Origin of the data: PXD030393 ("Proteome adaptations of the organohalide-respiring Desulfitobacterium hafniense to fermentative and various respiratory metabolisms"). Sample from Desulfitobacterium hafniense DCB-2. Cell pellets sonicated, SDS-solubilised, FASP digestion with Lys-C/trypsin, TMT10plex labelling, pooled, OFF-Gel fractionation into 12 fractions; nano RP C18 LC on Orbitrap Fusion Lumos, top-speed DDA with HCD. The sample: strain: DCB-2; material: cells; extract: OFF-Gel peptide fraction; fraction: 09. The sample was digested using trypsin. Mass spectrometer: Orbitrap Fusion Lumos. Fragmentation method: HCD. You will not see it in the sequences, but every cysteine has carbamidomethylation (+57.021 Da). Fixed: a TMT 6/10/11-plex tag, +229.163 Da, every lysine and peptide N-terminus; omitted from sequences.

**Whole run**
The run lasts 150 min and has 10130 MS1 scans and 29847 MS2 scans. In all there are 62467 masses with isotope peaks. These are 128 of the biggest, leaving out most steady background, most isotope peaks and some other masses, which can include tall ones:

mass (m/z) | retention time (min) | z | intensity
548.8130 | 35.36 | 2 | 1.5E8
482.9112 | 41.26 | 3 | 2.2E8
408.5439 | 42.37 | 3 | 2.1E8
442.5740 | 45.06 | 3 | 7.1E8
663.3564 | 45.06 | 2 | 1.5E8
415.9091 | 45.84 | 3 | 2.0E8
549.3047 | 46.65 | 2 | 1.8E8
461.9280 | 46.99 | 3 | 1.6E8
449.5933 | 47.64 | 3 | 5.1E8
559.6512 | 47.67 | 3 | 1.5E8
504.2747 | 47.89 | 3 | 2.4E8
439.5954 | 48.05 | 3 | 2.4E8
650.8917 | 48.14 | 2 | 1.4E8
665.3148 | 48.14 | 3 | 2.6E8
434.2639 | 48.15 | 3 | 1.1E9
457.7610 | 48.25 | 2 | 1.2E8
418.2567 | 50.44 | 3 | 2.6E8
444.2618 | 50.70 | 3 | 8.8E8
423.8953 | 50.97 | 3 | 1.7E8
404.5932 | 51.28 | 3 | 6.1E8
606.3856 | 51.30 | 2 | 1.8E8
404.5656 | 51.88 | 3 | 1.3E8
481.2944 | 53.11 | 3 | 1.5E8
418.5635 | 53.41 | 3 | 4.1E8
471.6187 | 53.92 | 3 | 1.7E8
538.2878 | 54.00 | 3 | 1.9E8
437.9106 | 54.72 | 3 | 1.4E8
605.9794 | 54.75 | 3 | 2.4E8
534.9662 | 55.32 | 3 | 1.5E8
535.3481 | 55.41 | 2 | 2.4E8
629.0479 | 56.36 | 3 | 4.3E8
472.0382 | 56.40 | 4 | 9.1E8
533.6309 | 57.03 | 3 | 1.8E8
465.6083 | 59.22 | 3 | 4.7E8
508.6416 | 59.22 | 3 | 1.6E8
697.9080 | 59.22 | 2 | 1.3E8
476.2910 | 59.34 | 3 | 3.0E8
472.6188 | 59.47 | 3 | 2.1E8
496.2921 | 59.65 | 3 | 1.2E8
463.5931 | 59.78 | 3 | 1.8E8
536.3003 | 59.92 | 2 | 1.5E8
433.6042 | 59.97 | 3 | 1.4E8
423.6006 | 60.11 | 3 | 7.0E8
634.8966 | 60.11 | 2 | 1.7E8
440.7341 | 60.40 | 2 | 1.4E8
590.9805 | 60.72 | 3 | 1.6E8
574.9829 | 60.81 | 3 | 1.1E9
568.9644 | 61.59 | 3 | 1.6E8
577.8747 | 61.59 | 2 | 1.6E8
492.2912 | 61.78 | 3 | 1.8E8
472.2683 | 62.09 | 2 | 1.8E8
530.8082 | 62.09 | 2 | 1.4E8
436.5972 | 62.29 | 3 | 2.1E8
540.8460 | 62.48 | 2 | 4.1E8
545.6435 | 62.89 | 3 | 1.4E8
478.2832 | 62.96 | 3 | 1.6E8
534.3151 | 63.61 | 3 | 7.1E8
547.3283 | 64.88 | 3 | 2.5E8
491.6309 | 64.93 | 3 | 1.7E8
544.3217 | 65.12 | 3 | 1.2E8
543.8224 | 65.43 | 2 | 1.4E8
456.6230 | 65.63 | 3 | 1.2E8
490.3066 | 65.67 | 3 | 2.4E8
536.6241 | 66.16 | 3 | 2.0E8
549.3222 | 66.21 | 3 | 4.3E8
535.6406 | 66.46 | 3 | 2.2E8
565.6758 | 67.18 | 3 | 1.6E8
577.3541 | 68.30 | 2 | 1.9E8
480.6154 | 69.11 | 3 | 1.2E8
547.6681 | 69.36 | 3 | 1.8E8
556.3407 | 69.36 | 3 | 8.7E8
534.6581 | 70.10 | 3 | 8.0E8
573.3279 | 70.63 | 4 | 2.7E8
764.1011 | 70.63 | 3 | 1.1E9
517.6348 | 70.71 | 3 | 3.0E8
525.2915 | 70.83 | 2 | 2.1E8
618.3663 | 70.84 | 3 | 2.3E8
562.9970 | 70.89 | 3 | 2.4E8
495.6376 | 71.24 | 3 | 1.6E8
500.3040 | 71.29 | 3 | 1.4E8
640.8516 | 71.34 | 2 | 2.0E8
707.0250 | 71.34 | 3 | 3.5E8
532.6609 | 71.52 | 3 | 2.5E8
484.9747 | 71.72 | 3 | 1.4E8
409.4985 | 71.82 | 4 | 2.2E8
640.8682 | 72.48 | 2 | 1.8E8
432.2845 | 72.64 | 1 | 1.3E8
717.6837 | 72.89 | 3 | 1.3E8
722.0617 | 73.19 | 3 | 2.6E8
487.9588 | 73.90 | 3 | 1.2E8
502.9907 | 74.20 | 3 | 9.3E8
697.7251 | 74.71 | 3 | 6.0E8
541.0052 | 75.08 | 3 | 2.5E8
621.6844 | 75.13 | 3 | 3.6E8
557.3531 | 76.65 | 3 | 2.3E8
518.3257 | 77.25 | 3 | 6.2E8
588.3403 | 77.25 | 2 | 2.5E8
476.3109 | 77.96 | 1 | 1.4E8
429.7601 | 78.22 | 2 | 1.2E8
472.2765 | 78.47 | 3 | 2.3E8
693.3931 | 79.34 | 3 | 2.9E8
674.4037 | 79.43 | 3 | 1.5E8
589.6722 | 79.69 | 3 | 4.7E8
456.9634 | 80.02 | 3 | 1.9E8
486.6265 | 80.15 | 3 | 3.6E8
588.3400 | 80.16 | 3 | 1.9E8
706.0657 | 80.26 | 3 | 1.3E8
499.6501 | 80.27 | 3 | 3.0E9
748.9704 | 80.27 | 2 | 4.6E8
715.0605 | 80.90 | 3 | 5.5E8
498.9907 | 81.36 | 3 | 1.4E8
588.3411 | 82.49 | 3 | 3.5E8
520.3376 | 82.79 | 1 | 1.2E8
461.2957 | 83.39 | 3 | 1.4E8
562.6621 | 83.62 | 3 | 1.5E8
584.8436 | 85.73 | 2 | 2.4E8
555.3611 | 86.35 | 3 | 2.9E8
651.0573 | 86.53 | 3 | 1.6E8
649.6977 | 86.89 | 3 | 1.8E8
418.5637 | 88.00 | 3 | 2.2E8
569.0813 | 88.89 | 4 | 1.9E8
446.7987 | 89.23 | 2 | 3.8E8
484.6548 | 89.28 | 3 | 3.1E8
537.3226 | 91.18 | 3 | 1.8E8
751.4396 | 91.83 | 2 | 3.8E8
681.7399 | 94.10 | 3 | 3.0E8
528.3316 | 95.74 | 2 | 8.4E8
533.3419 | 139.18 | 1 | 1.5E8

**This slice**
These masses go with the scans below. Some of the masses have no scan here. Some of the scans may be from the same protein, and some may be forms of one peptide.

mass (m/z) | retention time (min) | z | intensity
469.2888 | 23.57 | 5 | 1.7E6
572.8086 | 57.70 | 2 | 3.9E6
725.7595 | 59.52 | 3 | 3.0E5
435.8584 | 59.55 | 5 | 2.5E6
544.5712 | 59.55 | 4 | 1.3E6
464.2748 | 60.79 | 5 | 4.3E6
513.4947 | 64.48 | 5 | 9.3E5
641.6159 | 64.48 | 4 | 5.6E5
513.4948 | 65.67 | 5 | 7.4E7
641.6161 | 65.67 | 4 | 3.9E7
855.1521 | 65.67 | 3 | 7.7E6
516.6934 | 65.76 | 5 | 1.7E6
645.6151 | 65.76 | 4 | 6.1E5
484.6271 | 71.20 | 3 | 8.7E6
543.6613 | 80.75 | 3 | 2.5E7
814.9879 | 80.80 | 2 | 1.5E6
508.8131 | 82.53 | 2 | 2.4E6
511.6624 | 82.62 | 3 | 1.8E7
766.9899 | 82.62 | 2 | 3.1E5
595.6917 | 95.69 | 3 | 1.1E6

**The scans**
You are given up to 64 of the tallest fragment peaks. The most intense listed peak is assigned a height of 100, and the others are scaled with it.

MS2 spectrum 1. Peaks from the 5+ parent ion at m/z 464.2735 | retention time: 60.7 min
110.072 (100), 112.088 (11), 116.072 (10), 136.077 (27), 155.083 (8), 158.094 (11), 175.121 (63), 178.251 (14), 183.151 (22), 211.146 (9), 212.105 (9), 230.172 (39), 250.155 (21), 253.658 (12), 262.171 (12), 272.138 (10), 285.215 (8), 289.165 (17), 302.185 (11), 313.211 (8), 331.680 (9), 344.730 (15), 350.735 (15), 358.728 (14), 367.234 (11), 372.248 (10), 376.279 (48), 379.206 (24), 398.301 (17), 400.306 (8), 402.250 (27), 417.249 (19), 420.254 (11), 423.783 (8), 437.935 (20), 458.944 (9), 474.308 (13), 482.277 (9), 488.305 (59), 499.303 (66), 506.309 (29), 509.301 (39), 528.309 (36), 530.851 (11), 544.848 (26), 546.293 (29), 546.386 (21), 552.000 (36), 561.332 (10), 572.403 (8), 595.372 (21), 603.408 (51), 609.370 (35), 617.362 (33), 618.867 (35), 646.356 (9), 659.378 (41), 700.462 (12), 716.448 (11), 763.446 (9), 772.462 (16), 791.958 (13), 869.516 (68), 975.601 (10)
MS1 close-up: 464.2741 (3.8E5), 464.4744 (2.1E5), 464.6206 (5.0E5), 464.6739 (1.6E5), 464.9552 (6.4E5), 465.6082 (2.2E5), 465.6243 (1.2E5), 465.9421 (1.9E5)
Matched peaks:
175.121: y1 +R
289.165: y2 +N
402.250: y3 +I
499.303: y4 +P
250.155: y4(2+)
372.248: b2 +AA
420.254: b6(2+)
437.935: b8(3+) +KD
763.446: b10(2+) +VD
509.301: b10(3+)
791.958: b11(2+) +G
528.309: b11(3+)
561.332: b12(3+) +V
158.094: y1-17
272.138: y2-17
482.277: y4-17
110.072: Imm-H
112.088: Imm-R-17
230.172: whole tag
Putative peptide: AAVRPDKDVDGVHPINR
Probability correct: 0.99
Lower-ranked matches: none close
From: Bifunctional protein FolD 2 (folD2, Q24UZ7)

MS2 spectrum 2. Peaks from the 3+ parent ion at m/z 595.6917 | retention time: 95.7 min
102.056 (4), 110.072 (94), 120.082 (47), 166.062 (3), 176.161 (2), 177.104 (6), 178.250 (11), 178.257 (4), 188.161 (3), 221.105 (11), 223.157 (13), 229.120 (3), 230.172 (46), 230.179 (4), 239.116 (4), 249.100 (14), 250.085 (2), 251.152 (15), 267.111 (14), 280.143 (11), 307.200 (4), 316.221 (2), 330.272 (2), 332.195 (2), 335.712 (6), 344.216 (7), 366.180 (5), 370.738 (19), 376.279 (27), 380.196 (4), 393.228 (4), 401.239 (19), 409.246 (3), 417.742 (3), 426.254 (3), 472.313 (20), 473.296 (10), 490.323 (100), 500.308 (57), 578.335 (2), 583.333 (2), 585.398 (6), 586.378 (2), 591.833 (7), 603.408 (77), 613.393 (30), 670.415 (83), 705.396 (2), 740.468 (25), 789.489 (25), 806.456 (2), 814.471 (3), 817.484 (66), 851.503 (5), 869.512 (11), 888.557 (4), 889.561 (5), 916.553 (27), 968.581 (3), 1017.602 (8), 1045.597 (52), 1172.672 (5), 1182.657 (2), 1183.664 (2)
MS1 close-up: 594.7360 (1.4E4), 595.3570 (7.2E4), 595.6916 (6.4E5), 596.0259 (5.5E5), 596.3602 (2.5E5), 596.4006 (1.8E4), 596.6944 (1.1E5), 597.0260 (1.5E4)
Matched peaks:
376.279: y1 +K
490.323: y2 +N
603.408: y3 +L
740.468: y4 +H
370.738: y4(2+)
869.512: y5 +E
968.581: y6 +V
1172.672: y8 +GF
344.216: b1 +N
401.239: b2 +G
500.308: b3 +V
613.393: b4 +I
670.415: b5 +G
817.484: b6 +F
916.553: b7 +V
1045.597: b8 +E
1182.657: b9 +H
591.833: b9(2+)
705.396: b11(2+) +LN
473.296: y2-17
585.398: y3-18
586.378: y3-17
851.503: y5-18
426.254: y5-18(2+)
316.221: a1
472.313: a3
789.489: a6
888.557: a7
1017.602: a8
223.157: int HL-28
229.120: int VE
239.116: int EH-28
249.100: int EH-18
251.152: int HL
267.111: int EH
366.180: int VEH
380.196: int EHL
102.056: Imm-E
110.072: Imm-H
120.082: Imm-F
230.172: whole tag
889.561: a7 M+1
1183.664: b9 M+1
Putative peptide: NGVIGFVEHLNK
Probability correct: 0.99
Lower-ranked matches: none close
From: DNA topoisomerase (ATP-hydrolyzing) (Dhaf_2676, B8FW90)

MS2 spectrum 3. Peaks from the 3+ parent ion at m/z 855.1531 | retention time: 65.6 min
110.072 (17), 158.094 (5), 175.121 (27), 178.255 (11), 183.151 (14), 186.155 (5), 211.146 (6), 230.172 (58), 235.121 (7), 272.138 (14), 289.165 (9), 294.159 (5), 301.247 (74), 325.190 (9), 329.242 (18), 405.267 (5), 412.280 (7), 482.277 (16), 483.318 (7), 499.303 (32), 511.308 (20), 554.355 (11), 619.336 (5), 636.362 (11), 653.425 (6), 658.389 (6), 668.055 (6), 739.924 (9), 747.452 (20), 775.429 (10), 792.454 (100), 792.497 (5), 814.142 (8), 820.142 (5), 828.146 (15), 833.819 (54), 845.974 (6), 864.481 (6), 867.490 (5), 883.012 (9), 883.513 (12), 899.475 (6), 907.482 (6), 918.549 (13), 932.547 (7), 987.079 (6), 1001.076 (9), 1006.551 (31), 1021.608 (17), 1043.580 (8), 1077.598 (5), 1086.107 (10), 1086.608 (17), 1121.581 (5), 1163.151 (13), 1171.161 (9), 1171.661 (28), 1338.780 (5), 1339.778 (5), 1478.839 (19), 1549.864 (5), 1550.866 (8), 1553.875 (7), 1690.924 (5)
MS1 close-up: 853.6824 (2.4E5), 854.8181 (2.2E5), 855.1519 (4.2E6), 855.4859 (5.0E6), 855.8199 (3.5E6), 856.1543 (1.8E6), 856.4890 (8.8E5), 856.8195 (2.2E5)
Relative to scan 1, this peptide measures about 246.11 Da heavier. Shared peaks include that scan's y1, y2 and y4.
Matched peaks:
175.121: y1 +R
289.165: y2 +N
499.303: y4 +PI
636.362: y5 +H
792.454: y7 +GV
907.482: y8 +D
1006.551: y9 +V
1121.581: y10 +D
1478.839: y11 +K
739.924: y11(2+)
1690.924: y13 +PD
329.242: b1 +V
158.094: y1-17
272.138: y2-17
482.277: y4-17
619.336: y5-17
775.429: y7-17
412.280: b2-64
483.318: b3-64
554.355: b4-64
653.425: b5-64
1021.608: b8-64
301.247: a1
833.819: precursor-64(3+)
183.151: int PI-28
211.146: int PI
235.121: int HP
294.159: int GVH
325.190: int PIN
899.475: int PDKDVD
110.072: Imm-H
230.172: whole tag
Putative peptide: VM[Oxidation]AAVRPDKDVDGVHPINR
Probability correct: 0.99
Lower-ranked matches: none close
From: Bifunctional protein FolD 2 (folD2, Q24UZ7)

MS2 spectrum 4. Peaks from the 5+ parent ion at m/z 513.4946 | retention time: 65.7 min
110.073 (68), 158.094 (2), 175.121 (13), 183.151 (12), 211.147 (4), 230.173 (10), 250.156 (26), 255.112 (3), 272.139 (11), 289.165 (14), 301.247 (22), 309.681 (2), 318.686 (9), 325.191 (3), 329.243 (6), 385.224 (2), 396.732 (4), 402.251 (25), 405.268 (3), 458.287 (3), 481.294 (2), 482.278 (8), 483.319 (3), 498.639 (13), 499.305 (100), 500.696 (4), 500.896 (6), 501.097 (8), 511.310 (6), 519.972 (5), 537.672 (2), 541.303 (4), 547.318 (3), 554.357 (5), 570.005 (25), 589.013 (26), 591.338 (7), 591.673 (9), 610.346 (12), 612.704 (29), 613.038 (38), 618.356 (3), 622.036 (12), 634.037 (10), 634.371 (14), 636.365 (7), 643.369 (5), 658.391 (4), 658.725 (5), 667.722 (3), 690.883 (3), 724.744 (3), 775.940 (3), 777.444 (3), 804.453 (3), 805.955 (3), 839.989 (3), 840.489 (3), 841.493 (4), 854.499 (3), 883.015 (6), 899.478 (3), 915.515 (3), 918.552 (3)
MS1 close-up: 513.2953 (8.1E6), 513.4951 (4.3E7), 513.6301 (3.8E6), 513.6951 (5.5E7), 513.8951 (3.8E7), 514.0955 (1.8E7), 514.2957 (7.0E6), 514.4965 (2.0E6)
Same neutral mass as scan 3, at another charge and at about the same time. The peaks in common include scan 3's b1, y1, y2, y4 and y5.
Matched peaks:
175.121: y1 +R
289.165: y2 +N
402.251: y3 +I
499.305: y4 +P
250.156: y4(2+)
636.365: y5 +H
318.686: y5(2+)
396.732: y7(2+) +GV
329.243: b1 +V
547.318: b3 +M[Oxidation]A
618.356: b4 +A
519.972: b10(3+)
591.338: b12(3+) +VD
610.346: b13(3+) +G
643.369: b14(3+) +V
158.094: y1-17
272.139: y2-17
385.224: y3-17
481.294: y4-18
482.278: y4-17
483.319: b3-64
554.357: b4-64
301.247: a1
500.696: precursor-64(5+)
183.151: int PI-28
211.147: int PI
325.191: int PIN
899.478: int PDKDVD
110.073: Imm-H
230.173: whole tag
500.896: precursor-64(5+) M+1
501.097: precursor-64(5+) M+2
591.673: b12(3+) M+1
Putative peptide: VM[Oxidation]AAVRPDKDVDGVHPINR
Probability correct: 0.99
Lower-ranked matches: none close
From: Bifunctional protein FolD 2 (folD2, Q24UZ7)

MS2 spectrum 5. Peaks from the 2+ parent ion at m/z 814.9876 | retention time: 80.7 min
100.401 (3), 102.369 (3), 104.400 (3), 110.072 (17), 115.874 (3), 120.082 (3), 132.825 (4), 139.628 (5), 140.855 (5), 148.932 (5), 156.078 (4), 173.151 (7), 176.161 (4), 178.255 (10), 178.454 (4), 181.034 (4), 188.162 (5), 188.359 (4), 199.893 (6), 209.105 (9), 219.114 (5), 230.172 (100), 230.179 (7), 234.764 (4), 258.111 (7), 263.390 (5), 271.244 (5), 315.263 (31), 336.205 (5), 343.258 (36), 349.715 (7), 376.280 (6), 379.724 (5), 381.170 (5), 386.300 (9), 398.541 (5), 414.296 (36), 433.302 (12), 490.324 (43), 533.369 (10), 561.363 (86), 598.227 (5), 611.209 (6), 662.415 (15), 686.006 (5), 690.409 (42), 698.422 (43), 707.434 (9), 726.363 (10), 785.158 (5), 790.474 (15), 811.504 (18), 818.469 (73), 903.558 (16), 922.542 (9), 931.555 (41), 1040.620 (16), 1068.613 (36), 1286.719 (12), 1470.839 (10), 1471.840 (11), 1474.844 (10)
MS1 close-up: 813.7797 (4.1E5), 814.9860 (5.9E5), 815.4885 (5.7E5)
Matched peaks:
376.280: y1 +K
433.302: y2 +G
490.324: y3 +G
698.422: y5 +HA
349.715: y5(2+)
811.504: y6 +L
1286.719: y10
343.258: b1 +L
414.296: b2 +A
561.363: b3 +F
690.409: b4 +E
818.469: b5 +Q
931.555: b6 +L
1068.613: b7 +H
922.542: y7-17
315.263: a1
386.300: a2
533.369: a3
662.415: a4
790.474: a5
903.558: a6
1040.620: a7
209.105: int HA
219.114: int AF
258.111: int EQ
110.072: Imm-H
120.082: Imm-F
230.172: whole tag
Putative peptide: LAFEQLHAGGK
Probability correct: 0.99
Lower-ranked matches: none close
From: DNA topoisomerase (ATP-hydrolyzing) (Dhaf_2676, B8FW90)

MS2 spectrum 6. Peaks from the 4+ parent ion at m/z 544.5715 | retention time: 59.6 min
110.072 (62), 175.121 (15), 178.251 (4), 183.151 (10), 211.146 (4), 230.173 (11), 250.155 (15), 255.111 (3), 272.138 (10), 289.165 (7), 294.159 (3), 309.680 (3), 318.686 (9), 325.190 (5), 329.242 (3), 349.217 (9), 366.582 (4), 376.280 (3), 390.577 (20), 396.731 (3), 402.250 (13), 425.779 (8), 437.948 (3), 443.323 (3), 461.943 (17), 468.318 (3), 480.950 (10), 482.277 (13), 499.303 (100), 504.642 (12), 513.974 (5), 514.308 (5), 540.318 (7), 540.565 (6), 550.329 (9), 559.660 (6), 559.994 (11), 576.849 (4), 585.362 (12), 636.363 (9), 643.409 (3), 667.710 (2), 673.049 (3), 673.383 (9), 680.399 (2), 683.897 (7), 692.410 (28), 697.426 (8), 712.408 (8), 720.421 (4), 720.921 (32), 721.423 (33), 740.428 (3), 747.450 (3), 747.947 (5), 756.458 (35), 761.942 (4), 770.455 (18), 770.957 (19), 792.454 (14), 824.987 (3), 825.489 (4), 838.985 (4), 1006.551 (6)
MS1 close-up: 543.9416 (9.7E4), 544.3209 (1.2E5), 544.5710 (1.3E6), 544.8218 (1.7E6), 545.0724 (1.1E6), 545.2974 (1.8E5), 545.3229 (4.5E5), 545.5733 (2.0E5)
Compared with scan 1, this peptide measures about 142.07 Da lighter. Shared peaks include that scan's y1, y2, y3, y4 and y4(2+). Moved by the same mass, divided by the ion's charge: scan 1's b6(2+) to 349.217 (b4(2+) here), b8(3+) to 390.577 (b6(3+) here), b10(2+) to 692.410 (b8(2+) here), b10(3+) to 461.943 (b8(3+) here), b11(2+) to 720.921 (b9(2+) here).
Matched peaks:
175.121: y1 +R
289.165: y2 +N
402.250: y3 +I
499.303: y4 +P
250.155: y4(2+)
636.363: y5 +H
318.686: y5(2+)
792.454: y7 +GV
396.731: y7(2+)
1006.551: y9 +VD
329.242: b1 +V
697.426: b4 +RPD
349.217: b4(2+)
585.362: b6(2+) +KD
390.577: b6(3+)
692.410: b8(2+) +VD
461.943: b8(3+)
720.921: b9(2+) +G
480.950: b9(3+)
770.455: b10(2+) +V
513.974: b10(3+)
838.985: b11(2+) +H
559.660: b11(3+)
272.138: y2-17
482.277: y4-17
468.318: b2-17
680.399: b4-17
576.849: b6-17(2+)
683.897: b8-17(2+)
712.408: b9-17(2+)
761.942: b10-17(2+)
540.318: precursor-17(4+)
183.151: int PI-28
211.146: int PI
294.159: int GVH
325.190: int PIN
110.072: Imm-H
230.173: whole tag
514.308: b10(3+) M+1
540.565: precursor-17(4+) M+1
559.994: b11(3+) M+1
721.423: b9(2+) M+1
770.957: b10(2+) M+1
Putative peptide: VRPDKDVDGVHPINR
Probability correct: 0.99
Lower-ranked matches: none close
From: Bifunctional protein FolD 2 (folD2, Q24UZ7)

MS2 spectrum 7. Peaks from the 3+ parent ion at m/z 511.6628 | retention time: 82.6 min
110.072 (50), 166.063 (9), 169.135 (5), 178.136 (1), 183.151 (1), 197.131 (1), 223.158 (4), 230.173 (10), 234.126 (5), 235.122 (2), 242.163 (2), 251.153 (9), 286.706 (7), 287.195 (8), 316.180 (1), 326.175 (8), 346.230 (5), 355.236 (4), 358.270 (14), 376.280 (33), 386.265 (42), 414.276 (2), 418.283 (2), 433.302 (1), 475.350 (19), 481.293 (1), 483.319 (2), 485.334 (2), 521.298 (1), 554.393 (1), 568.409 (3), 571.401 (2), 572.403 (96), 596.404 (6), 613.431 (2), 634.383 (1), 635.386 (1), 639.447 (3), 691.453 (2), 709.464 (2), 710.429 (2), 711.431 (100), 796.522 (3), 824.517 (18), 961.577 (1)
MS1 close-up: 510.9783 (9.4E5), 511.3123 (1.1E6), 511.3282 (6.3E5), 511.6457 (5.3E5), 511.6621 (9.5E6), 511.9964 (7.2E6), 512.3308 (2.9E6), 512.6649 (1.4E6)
Matched peaks:
376.280: y1 +K
475.350: y2 +V
572.403: y3 +P
286.706: y3(2+)
709.464: y4 +H
355.236: y4(2+)
287.195: b1 +G
386.265: b2 +V
483.319: b3 +P
596.404: b4 +I
711.431: b5 +D
824.517: b6 +I
961.577: b7 +H
481.293: b7(2+)
554.393: y3-18
691.453: y4-18
358.270: a2
568.409: a4
796.522: a6
169.135: int VP-28
197.131: int VP
223.158: int IH-28
235.122: int HP
251.153: int IH
326.175: int PID
110.072: Imm-H
230.173: whole tag
Putative peptide: GVPIDIHPVK
Probability correct: 0.99
Lower-ranked matches: none close
From: DNA topoisomerase (ATP-hydrolyzing) (Dhaf_2676, B8FW90)

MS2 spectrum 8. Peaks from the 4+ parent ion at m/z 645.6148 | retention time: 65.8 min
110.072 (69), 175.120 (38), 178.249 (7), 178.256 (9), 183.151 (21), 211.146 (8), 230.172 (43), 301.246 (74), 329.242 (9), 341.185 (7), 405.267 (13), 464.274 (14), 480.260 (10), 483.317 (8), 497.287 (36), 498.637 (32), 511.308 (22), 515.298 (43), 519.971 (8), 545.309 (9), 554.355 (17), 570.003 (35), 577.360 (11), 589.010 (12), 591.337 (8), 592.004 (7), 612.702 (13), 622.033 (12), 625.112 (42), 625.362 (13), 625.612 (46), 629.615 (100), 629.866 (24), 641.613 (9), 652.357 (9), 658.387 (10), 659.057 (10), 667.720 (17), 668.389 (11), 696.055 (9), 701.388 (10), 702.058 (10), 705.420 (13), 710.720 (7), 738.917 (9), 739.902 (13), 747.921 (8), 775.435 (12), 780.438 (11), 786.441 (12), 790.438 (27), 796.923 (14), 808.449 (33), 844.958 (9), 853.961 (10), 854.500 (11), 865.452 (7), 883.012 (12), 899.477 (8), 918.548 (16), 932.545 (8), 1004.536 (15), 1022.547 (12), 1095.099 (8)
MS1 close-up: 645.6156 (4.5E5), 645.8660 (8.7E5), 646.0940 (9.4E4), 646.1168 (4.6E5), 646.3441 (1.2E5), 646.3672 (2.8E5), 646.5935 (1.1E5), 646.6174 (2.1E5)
Relative to scan 3, this peptide measures about 15.99 Da heavier. Shared peaks include scan 3's b1 and y1. Shifted by that mass, divided by the ion's charge: that scan's y4 to 515.298, y5 to 652.357, y7 to 808.449, y9 to 1022.547, y11(2+) to 747.921.
Matched peaks:
175.120: y1 +R
515.298: y4 +P[Oxidation]IN
652.357: y5 +H
808.449: y7 +GV
1022.547: y9 +VD
747.921: y11(2+) +KD
853.961: y13(2+) +PD
702.058: y17(3+)
329.242: b1 +V
519.971: b10(3+)
591.337: b12(3+) +VD
497.287: y4-18
1004.536: y9-18
738.917: y11-18(2+)
796.923: y12-17(2+)
844.958: y13-18(2+)
483.317: b3-64
554.355: b4-64
301.246: a1
629.615: precursor-64(4+)
341.185: int P[Oxidation]IN
899.477: int PDKDVD
110.072: Imm-H
230.172: whole tag
629.866: precursor-64(4+) M+1
Putative peptide: VM[Oxidation]AAVRPDKDVDGVHP[Oxidation]INR
Probability correct: 0.70
Lower-ranked matches: anything else (0.30)
From: Bifunctional protein FolD 2 (folD2, Q24UZ7), if the peptide is right

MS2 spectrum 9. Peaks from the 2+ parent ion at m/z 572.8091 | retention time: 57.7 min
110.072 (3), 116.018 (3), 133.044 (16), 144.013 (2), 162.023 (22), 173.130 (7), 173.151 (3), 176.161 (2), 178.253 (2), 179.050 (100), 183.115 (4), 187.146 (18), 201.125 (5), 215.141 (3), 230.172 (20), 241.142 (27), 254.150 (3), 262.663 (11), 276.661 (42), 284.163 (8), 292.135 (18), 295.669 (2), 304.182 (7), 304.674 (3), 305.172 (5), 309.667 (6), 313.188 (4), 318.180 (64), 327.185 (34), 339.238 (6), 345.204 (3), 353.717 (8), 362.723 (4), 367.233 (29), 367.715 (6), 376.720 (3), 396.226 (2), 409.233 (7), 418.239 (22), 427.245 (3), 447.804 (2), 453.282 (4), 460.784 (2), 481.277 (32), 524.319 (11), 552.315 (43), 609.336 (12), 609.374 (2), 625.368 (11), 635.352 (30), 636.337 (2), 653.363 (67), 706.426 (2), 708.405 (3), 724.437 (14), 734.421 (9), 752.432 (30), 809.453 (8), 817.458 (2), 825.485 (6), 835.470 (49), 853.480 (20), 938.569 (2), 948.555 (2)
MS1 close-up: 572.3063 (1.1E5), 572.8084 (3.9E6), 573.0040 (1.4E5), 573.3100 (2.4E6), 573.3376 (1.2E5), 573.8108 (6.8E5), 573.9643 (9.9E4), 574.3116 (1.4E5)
Matched peaks:
179.050: y1 +C
292.135: y2 +I
367.233: b1 +H
481.277: b2 +N
552.315: b3 +A
653.363: b4 +T
327.185: b4(2+)
752.432: b5 +V
376.720: b5(2+)
853.480: b6 +T
427.245: b6(2+)
635.352: b4-18
636.337: b4-17
318.180: b4-18(2+)
734.421: b5-18
367.715: b5-18(2+)
835.470: b6-18
418.239: b6-18(2+)
948.555: b7-18
339.238: a1
453.282: a2
524.319: a3
625.368: a4
724.437: a5
825.485: a6
173.130: int TV-28
183.115: int TV-18
187.146: int TI-28
201.125: int TV
215.141: int TI
110.072: Imm-H
133.044: Imm-C(cam)
230.172: whole tag
Putative peptide: HNATVTIC
Probability correct: 0.99
Lower-ranked matches: none close
From: Bifunctional protein FolD 2 (folD2, Q24UZ7)

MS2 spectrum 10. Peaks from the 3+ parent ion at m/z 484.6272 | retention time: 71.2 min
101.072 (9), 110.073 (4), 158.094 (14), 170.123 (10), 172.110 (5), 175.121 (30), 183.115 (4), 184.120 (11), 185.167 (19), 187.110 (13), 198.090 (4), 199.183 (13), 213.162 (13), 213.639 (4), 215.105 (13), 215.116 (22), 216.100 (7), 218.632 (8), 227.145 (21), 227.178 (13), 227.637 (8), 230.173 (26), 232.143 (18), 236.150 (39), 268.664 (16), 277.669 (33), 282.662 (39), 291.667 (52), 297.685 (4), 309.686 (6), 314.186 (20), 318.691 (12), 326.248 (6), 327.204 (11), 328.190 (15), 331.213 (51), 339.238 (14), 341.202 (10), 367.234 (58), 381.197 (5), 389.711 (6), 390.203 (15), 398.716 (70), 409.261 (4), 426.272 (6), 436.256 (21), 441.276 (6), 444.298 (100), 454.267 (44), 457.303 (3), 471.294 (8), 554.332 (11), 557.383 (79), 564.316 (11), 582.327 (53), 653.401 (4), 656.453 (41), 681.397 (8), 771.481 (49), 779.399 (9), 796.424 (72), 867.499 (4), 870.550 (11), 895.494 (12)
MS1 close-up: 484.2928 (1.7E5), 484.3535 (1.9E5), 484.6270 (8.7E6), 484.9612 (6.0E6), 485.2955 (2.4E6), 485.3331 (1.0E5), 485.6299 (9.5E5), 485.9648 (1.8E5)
Matched peaks:
175.121: y1 +R
232.143: y2 +G
331.213: y3 +V
444.298: y4 +I
557.383: y5 +I
656.453: y6 +V
771.481: y7 +D
870.550: y8 +V
367.234: b1 +H
184.120: b1(2+)
454.267: b2 +S
227.637: b2(2+)
582.327: b3 +Q
291.667: b3(2+)
681.397: b4 +V
341.202: b4(2+)
796.424: b5 +D
398.716: b5(2+)
895.494: b6 +V
158.094: y1-17
215.116: y2-17
314.186: y3-17
436.256: b2-18
218.632: b2-18(2+)
564.316: b3-18
282.662: b3-18(2+)
779.399: b5-17
389.711: b5-18(2+)
390.203: b5-17(2+)
339.238: a1
426.272: a2
554.332: a3
653.401: a4
867.499: a6
185.167: int VI-28
187.110: int VD-28
198.090: int SQ-18
199.183: int II-28
213.162: int VI
215.105: int VD
216.100: int SQ
227.178: int II
326.248: int VII
328.190: int DVI
441.276: int DVII
101.072: Imm-Q
110.073: Imm-H
230.173: whole tag
Putative peptide: HSQVDVIIVGR
Probability correct: 0.99
Lower-ranked matches: none close
From: Exodeoxyribonuclease 7 large subunit (xseA, B8FQ50)

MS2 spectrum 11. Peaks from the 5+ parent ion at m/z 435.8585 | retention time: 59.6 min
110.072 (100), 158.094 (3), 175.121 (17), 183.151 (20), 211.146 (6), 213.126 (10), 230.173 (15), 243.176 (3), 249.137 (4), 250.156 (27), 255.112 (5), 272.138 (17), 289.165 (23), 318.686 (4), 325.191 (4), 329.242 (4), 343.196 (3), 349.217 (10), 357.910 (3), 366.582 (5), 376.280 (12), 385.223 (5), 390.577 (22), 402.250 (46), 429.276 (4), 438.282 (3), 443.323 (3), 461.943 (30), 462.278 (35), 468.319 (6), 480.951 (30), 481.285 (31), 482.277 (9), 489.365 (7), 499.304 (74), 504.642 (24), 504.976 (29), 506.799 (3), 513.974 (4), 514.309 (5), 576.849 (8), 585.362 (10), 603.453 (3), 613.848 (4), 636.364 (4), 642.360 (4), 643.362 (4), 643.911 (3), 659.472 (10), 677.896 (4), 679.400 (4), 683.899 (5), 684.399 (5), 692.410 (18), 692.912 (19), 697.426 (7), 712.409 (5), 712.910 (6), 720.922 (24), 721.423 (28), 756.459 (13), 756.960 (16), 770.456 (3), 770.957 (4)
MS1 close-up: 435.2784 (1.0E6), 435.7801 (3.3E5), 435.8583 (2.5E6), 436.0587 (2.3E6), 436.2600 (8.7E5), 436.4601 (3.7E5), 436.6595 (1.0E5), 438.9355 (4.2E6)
The same neutral mass as scan 6, in a different charge state and at about the same time. Shared peaks include scan 6's b10(3+), y1, y2, y3, y4, y4(2+), y5 and y5(2+).
Matched peaks:
175.121: y1 +R
289.165: y2 +N
402.250: y3 +I
499.304: y4 +P
250.156: y4(2+)
636.364: y5 +H
318.686: y5(2+)
329.242: b1 +V
243.176: b2(2+) +R
697.426: b4 +PD
349.217: b4(2+)
585.362: b6(2+) +KD
390.577: b6(3+)
692.410: b8(2+) +VD
461.943: b8(3+)
720.922: b9(2+) +G
480.951: b9(3+)
770.456: b10(2+) +V
513.974: b10(3+)
158.094: y1-17
272.138: y2-17
385.223: y3-17
482.277: y4-17
468.319: b2-17
576.849: b6-17(2+)
683.899: b8-17(2+)
712.409: b9-17(2+)
183.151: int PI-28
211.146: int PI
325.191: int PIN
110.072: Imm-H
230.173: whole tag
462.278: b8(3+) M+1
481.285: b9(3+) M+1
514.309: b10(3+) M+1
684.399: b8-17(2+) M+1
692.912: b8(2+) M+1
712.910: b9-17(2+) M+1
721.423: b9(2+) M+1
770.957: b10(2+) M+1
Putative peptide: VRPDKDVDGVHPINR
Probability correct: 0.99
Lower-ranked matches: none close
From: Bifunctional protein FolD 2 (folD2, Q24UZ7)

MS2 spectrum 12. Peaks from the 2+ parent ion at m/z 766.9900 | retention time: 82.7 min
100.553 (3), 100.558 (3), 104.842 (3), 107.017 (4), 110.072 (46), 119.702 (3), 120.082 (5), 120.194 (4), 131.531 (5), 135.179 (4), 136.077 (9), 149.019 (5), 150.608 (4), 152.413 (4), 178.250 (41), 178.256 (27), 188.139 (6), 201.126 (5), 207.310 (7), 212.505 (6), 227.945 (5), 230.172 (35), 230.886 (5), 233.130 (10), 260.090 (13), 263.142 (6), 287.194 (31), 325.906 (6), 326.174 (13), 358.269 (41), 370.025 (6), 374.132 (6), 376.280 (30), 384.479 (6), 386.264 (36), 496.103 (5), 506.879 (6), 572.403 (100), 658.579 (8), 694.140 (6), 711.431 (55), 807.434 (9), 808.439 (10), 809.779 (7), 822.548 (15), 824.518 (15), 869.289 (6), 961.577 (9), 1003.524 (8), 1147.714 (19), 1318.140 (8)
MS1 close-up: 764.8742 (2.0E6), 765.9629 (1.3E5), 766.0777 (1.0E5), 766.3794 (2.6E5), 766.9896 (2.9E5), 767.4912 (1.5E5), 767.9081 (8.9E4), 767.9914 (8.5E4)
Same neutral mass as scan 7, at another charge and at about the same time. Recurring here: that scan's b1, b2, b5, b6, b7, y1 and y3.
Matched peaks:
376.280: y1 +K
572.403: y3 +PV
822.548: y5 +IH
1147.714: y8 +PID
287.194: b1 +G
386.264: b2 +V
711.431: b5 +PID
824.518: b6 +I
961.577: b7 +H
358.269: a2
326.174: int PID
110.072: Imm-H
230.172: whole tag
Putative peptide: GVPIDIHPVK
Probability correct: 0.99
Lower-ranked matches: none close
From: DNA topoisomerase (ATP-hydrolyzing) (Dhaf_2676, B8FW90)

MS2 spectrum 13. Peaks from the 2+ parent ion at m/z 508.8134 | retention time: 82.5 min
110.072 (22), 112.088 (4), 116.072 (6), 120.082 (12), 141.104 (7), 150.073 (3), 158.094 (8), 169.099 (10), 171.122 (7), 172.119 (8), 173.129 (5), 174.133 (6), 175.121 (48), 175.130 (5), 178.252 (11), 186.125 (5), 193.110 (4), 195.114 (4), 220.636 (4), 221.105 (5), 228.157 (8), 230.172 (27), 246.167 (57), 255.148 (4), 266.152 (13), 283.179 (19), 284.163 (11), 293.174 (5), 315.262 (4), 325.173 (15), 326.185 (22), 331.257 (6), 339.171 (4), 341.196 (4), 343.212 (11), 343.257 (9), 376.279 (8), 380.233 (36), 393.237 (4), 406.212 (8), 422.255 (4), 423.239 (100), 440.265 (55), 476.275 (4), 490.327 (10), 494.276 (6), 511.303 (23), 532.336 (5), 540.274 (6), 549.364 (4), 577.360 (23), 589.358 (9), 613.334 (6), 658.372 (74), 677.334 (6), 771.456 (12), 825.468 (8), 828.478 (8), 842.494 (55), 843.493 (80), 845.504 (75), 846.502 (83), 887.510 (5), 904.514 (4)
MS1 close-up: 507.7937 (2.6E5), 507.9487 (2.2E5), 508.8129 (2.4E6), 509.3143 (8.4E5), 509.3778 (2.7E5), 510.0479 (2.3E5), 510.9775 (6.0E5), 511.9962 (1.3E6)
Matched peaks:
175.121: y1 +R
343.212: y3 +PA
440.265: y4 +P
220.636: y4(2+)
511.303: y5 +A
343.257: b1 +I
577.360: b3 +YA
158.094: y1-17
326.185: y3-17
422.255: y4-18
423.239: y4-17
494.276: y5-17
315.262: a1
549.364: a3
266.152: int APP
112.088: Imm-R-17
230.172: whole tag
Putative peptide: IYAPPAR
Probability correct: 0.60
Lower-ranked matches: anything else (0.40)

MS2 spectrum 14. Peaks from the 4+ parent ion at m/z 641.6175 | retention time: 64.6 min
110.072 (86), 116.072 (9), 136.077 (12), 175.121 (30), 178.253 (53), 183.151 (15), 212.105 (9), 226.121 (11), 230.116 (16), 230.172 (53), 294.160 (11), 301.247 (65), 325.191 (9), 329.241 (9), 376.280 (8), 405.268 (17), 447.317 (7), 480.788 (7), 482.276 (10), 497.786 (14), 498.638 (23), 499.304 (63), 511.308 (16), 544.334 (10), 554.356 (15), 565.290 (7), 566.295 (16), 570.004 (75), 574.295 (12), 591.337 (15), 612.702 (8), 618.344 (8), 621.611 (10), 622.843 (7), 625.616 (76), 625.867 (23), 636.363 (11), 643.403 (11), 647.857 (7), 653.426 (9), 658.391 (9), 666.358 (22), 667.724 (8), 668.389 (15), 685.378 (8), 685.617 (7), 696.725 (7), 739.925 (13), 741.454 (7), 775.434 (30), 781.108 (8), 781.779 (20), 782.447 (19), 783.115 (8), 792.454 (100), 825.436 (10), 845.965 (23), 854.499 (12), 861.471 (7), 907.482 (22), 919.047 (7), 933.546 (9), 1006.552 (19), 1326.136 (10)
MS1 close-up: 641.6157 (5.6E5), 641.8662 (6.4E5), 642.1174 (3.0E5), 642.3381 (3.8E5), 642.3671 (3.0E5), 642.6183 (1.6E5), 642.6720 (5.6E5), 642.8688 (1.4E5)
Same neutral mass as scan 3, in a different charge state. The peaks in common include that scan's b1, y1, y4, y5, y7, y8, y9 and y11(2+).
Matched peaks:
175.121: y1 +R
499.304: y4 +PIN
636.363: y5 +H
792.454: y7 +GV
907.482: y8 +D
1006.552: y9 +V
739.925: y11(2+) +KD
845.965: y13(2+) +PD
696.725: y17(3+)
329.241: b1 +V
591.337: b12(3+)
482.276: y4-17
775.434: y7-17
554.356: b4-64
653.426: b5-64
301.247: a1
625.616: precursor-64(4+)
294.160: int GVH
325.191: int PIN
685.378: int PDKD
110.072: Imm-H
230.172: whole tag
625.867: precursor-64(4+) M+1
Putative peptide: VM[Oxidation]AAVRPDKDVDGVHPINR
Probability correct: 0.99
Lower-ranked matches: none close
From: Bifunctional protein FolD 2 (folD2, Q24UZ7)

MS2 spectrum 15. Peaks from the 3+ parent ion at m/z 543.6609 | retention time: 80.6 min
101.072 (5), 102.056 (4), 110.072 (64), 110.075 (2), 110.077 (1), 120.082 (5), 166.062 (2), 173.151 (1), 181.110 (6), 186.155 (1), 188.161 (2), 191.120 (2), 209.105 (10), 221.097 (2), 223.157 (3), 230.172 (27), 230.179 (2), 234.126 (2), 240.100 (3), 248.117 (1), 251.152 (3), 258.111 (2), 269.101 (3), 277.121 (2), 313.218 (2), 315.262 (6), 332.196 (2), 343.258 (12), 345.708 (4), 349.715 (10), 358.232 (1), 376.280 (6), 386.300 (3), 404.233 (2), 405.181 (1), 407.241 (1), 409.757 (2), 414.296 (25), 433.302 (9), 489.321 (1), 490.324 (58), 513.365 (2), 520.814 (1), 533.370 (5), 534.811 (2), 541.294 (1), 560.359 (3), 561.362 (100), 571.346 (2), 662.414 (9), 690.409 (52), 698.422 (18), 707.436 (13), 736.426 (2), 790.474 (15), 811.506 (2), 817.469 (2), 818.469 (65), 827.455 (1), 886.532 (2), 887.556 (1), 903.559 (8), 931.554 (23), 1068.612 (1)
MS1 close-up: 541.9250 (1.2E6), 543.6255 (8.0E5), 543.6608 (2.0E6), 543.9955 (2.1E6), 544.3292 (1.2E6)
The same neutral mass as scan 5, in a different charge state and at about the same time. Shared peaks include scan 5's b6, b7, y1, y2, y3, y5, y5(2+) and y6.
Matched peaks:
376.280: y1 +K
433.302: y2 +G
490.324: y3 +G
698.422: y5 +HA
349.715: y5(2+)
811.506: y6 +L
343.258: b1 +L
414.296: b2 +A
561.362: b3 +F
690.409: b4 +E
818.469: b5 +Q
931.554: b6 +L
1068.612: b7 +H
534.811: b7(2+)
315.262: a1
386.300: a2
533.370: a3
662.414: a4
790.474: a5
903.559: a6
181.110: int HA-28
209.105: int HA
223.157: int LH-28
240.100: int EQ-18
251.152: int LH
258.111: int EQ
277.121: int FE
405.181: int FEQ
101.072: Imm-Q
102.056: Imm-E
110.072: Imm-H
120.082: Imm-F
230.172: whole tag
Putative peptide: LAFEQLHAGGK
Probability correct: 0.99
Lower-ranked matches: none close
From: DNA topoisomerase (ATP-hydrolyzing) (Dhaf_2676, B8FW90)

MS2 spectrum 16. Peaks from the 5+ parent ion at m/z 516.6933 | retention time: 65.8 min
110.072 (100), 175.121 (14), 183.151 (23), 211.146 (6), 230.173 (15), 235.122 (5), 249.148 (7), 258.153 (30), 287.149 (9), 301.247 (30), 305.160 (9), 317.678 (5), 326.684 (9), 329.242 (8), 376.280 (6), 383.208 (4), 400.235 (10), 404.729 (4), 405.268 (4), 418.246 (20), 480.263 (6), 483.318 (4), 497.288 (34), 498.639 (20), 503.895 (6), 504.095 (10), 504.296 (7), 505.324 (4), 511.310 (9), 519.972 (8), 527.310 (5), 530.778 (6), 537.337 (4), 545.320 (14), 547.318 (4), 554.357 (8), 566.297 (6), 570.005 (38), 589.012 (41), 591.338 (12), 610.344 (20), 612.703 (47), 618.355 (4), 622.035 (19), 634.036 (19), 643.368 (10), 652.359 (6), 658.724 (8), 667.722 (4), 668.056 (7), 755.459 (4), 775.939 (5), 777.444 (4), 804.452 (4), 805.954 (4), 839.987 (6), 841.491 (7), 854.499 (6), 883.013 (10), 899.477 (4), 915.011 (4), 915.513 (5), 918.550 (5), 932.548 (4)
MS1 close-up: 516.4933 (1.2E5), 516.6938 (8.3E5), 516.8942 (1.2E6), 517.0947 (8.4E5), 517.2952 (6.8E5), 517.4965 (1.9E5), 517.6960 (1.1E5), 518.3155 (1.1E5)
Matched peaks: none made
Putative peptide: no peptide assigned

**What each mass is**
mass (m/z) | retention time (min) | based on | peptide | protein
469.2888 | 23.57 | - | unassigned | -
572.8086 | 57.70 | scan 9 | HNATVTIC | folD2
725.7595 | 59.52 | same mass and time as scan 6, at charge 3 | VRPDKDVDGVHPINR | folD2
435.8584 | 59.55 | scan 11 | VRPDKDVDGVHPINR | folD2
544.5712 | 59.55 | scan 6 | VRPDKDVDGVHPINR | folD2
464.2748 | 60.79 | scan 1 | AAVRPDKDVDGVHPINR | folD2
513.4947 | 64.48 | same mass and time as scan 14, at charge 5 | VM[Oxidation]AAVRPDKDVDGVHPINR | folD2
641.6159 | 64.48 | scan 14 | VM[Oxidation]AAVRPDKDVDGVHPINR | folD2
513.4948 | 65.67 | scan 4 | VM[Oxidation]AAVRPDKDVDGVHPINR | folD2
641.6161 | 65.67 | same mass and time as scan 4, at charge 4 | VM[Oxidation]AAVRPDKDVDGVHPINR | folD2
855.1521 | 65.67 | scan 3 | VM[Oxidation]AAVRPDKDVDGVHPINR | folD2
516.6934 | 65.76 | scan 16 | unassigned | -
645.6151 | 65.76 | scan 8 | VM[Oxidation]AAVRPDKDVDGVHP[Oxidation]INR (uncertain) | folD2, if the peptide is right
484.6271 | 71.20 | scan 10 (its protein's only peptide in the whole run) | HSQVDVIIVGR | xseA (rests on one peptide)
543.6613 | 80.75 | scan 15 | LAFEQLHAGGK | DNA topoisomerase (ATP-hydrolyzing) (B8FW90)
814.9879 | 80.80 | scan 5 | LAFEQLHAGGK | DNA topoisomerase (ATP-hydrolyzing) (B8FW90)
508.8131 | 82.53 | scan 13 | IYAPPAR (uncertain) | -
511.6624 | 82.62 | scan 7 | GVPIDIHPVK | DNA topoisomerase (ATP-hydrolyzing) (B8FW90)
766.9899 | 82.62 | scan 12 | GVPIDIHPVK | DNA topoisomerase (ATP-hydrolyzing) (B8FW90)
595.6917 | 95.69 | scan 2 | NGVIGFVEHLNK | DNA topoisomerase (ATP-hydrolyzing) (B8FW90)

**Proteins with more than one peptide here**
- Scans 1, 3, 4, 6, 9, 11 and 14: 4 peptides of Bifunctional protein FolD 2 (folD2, Q24UZ7). These scans cover residues 108-126 and 180-187 of its 284 residues. Scan 8 may belong here too.
- Scans 2, 5, 7, 12 and 15: 3 peptides of DNA topoisomerase (ATP-hydrolyzing) (Dhaf_2676, B8FW90). These scans cover residues 78-87, 94-104 and 224-235 of its 638 residues.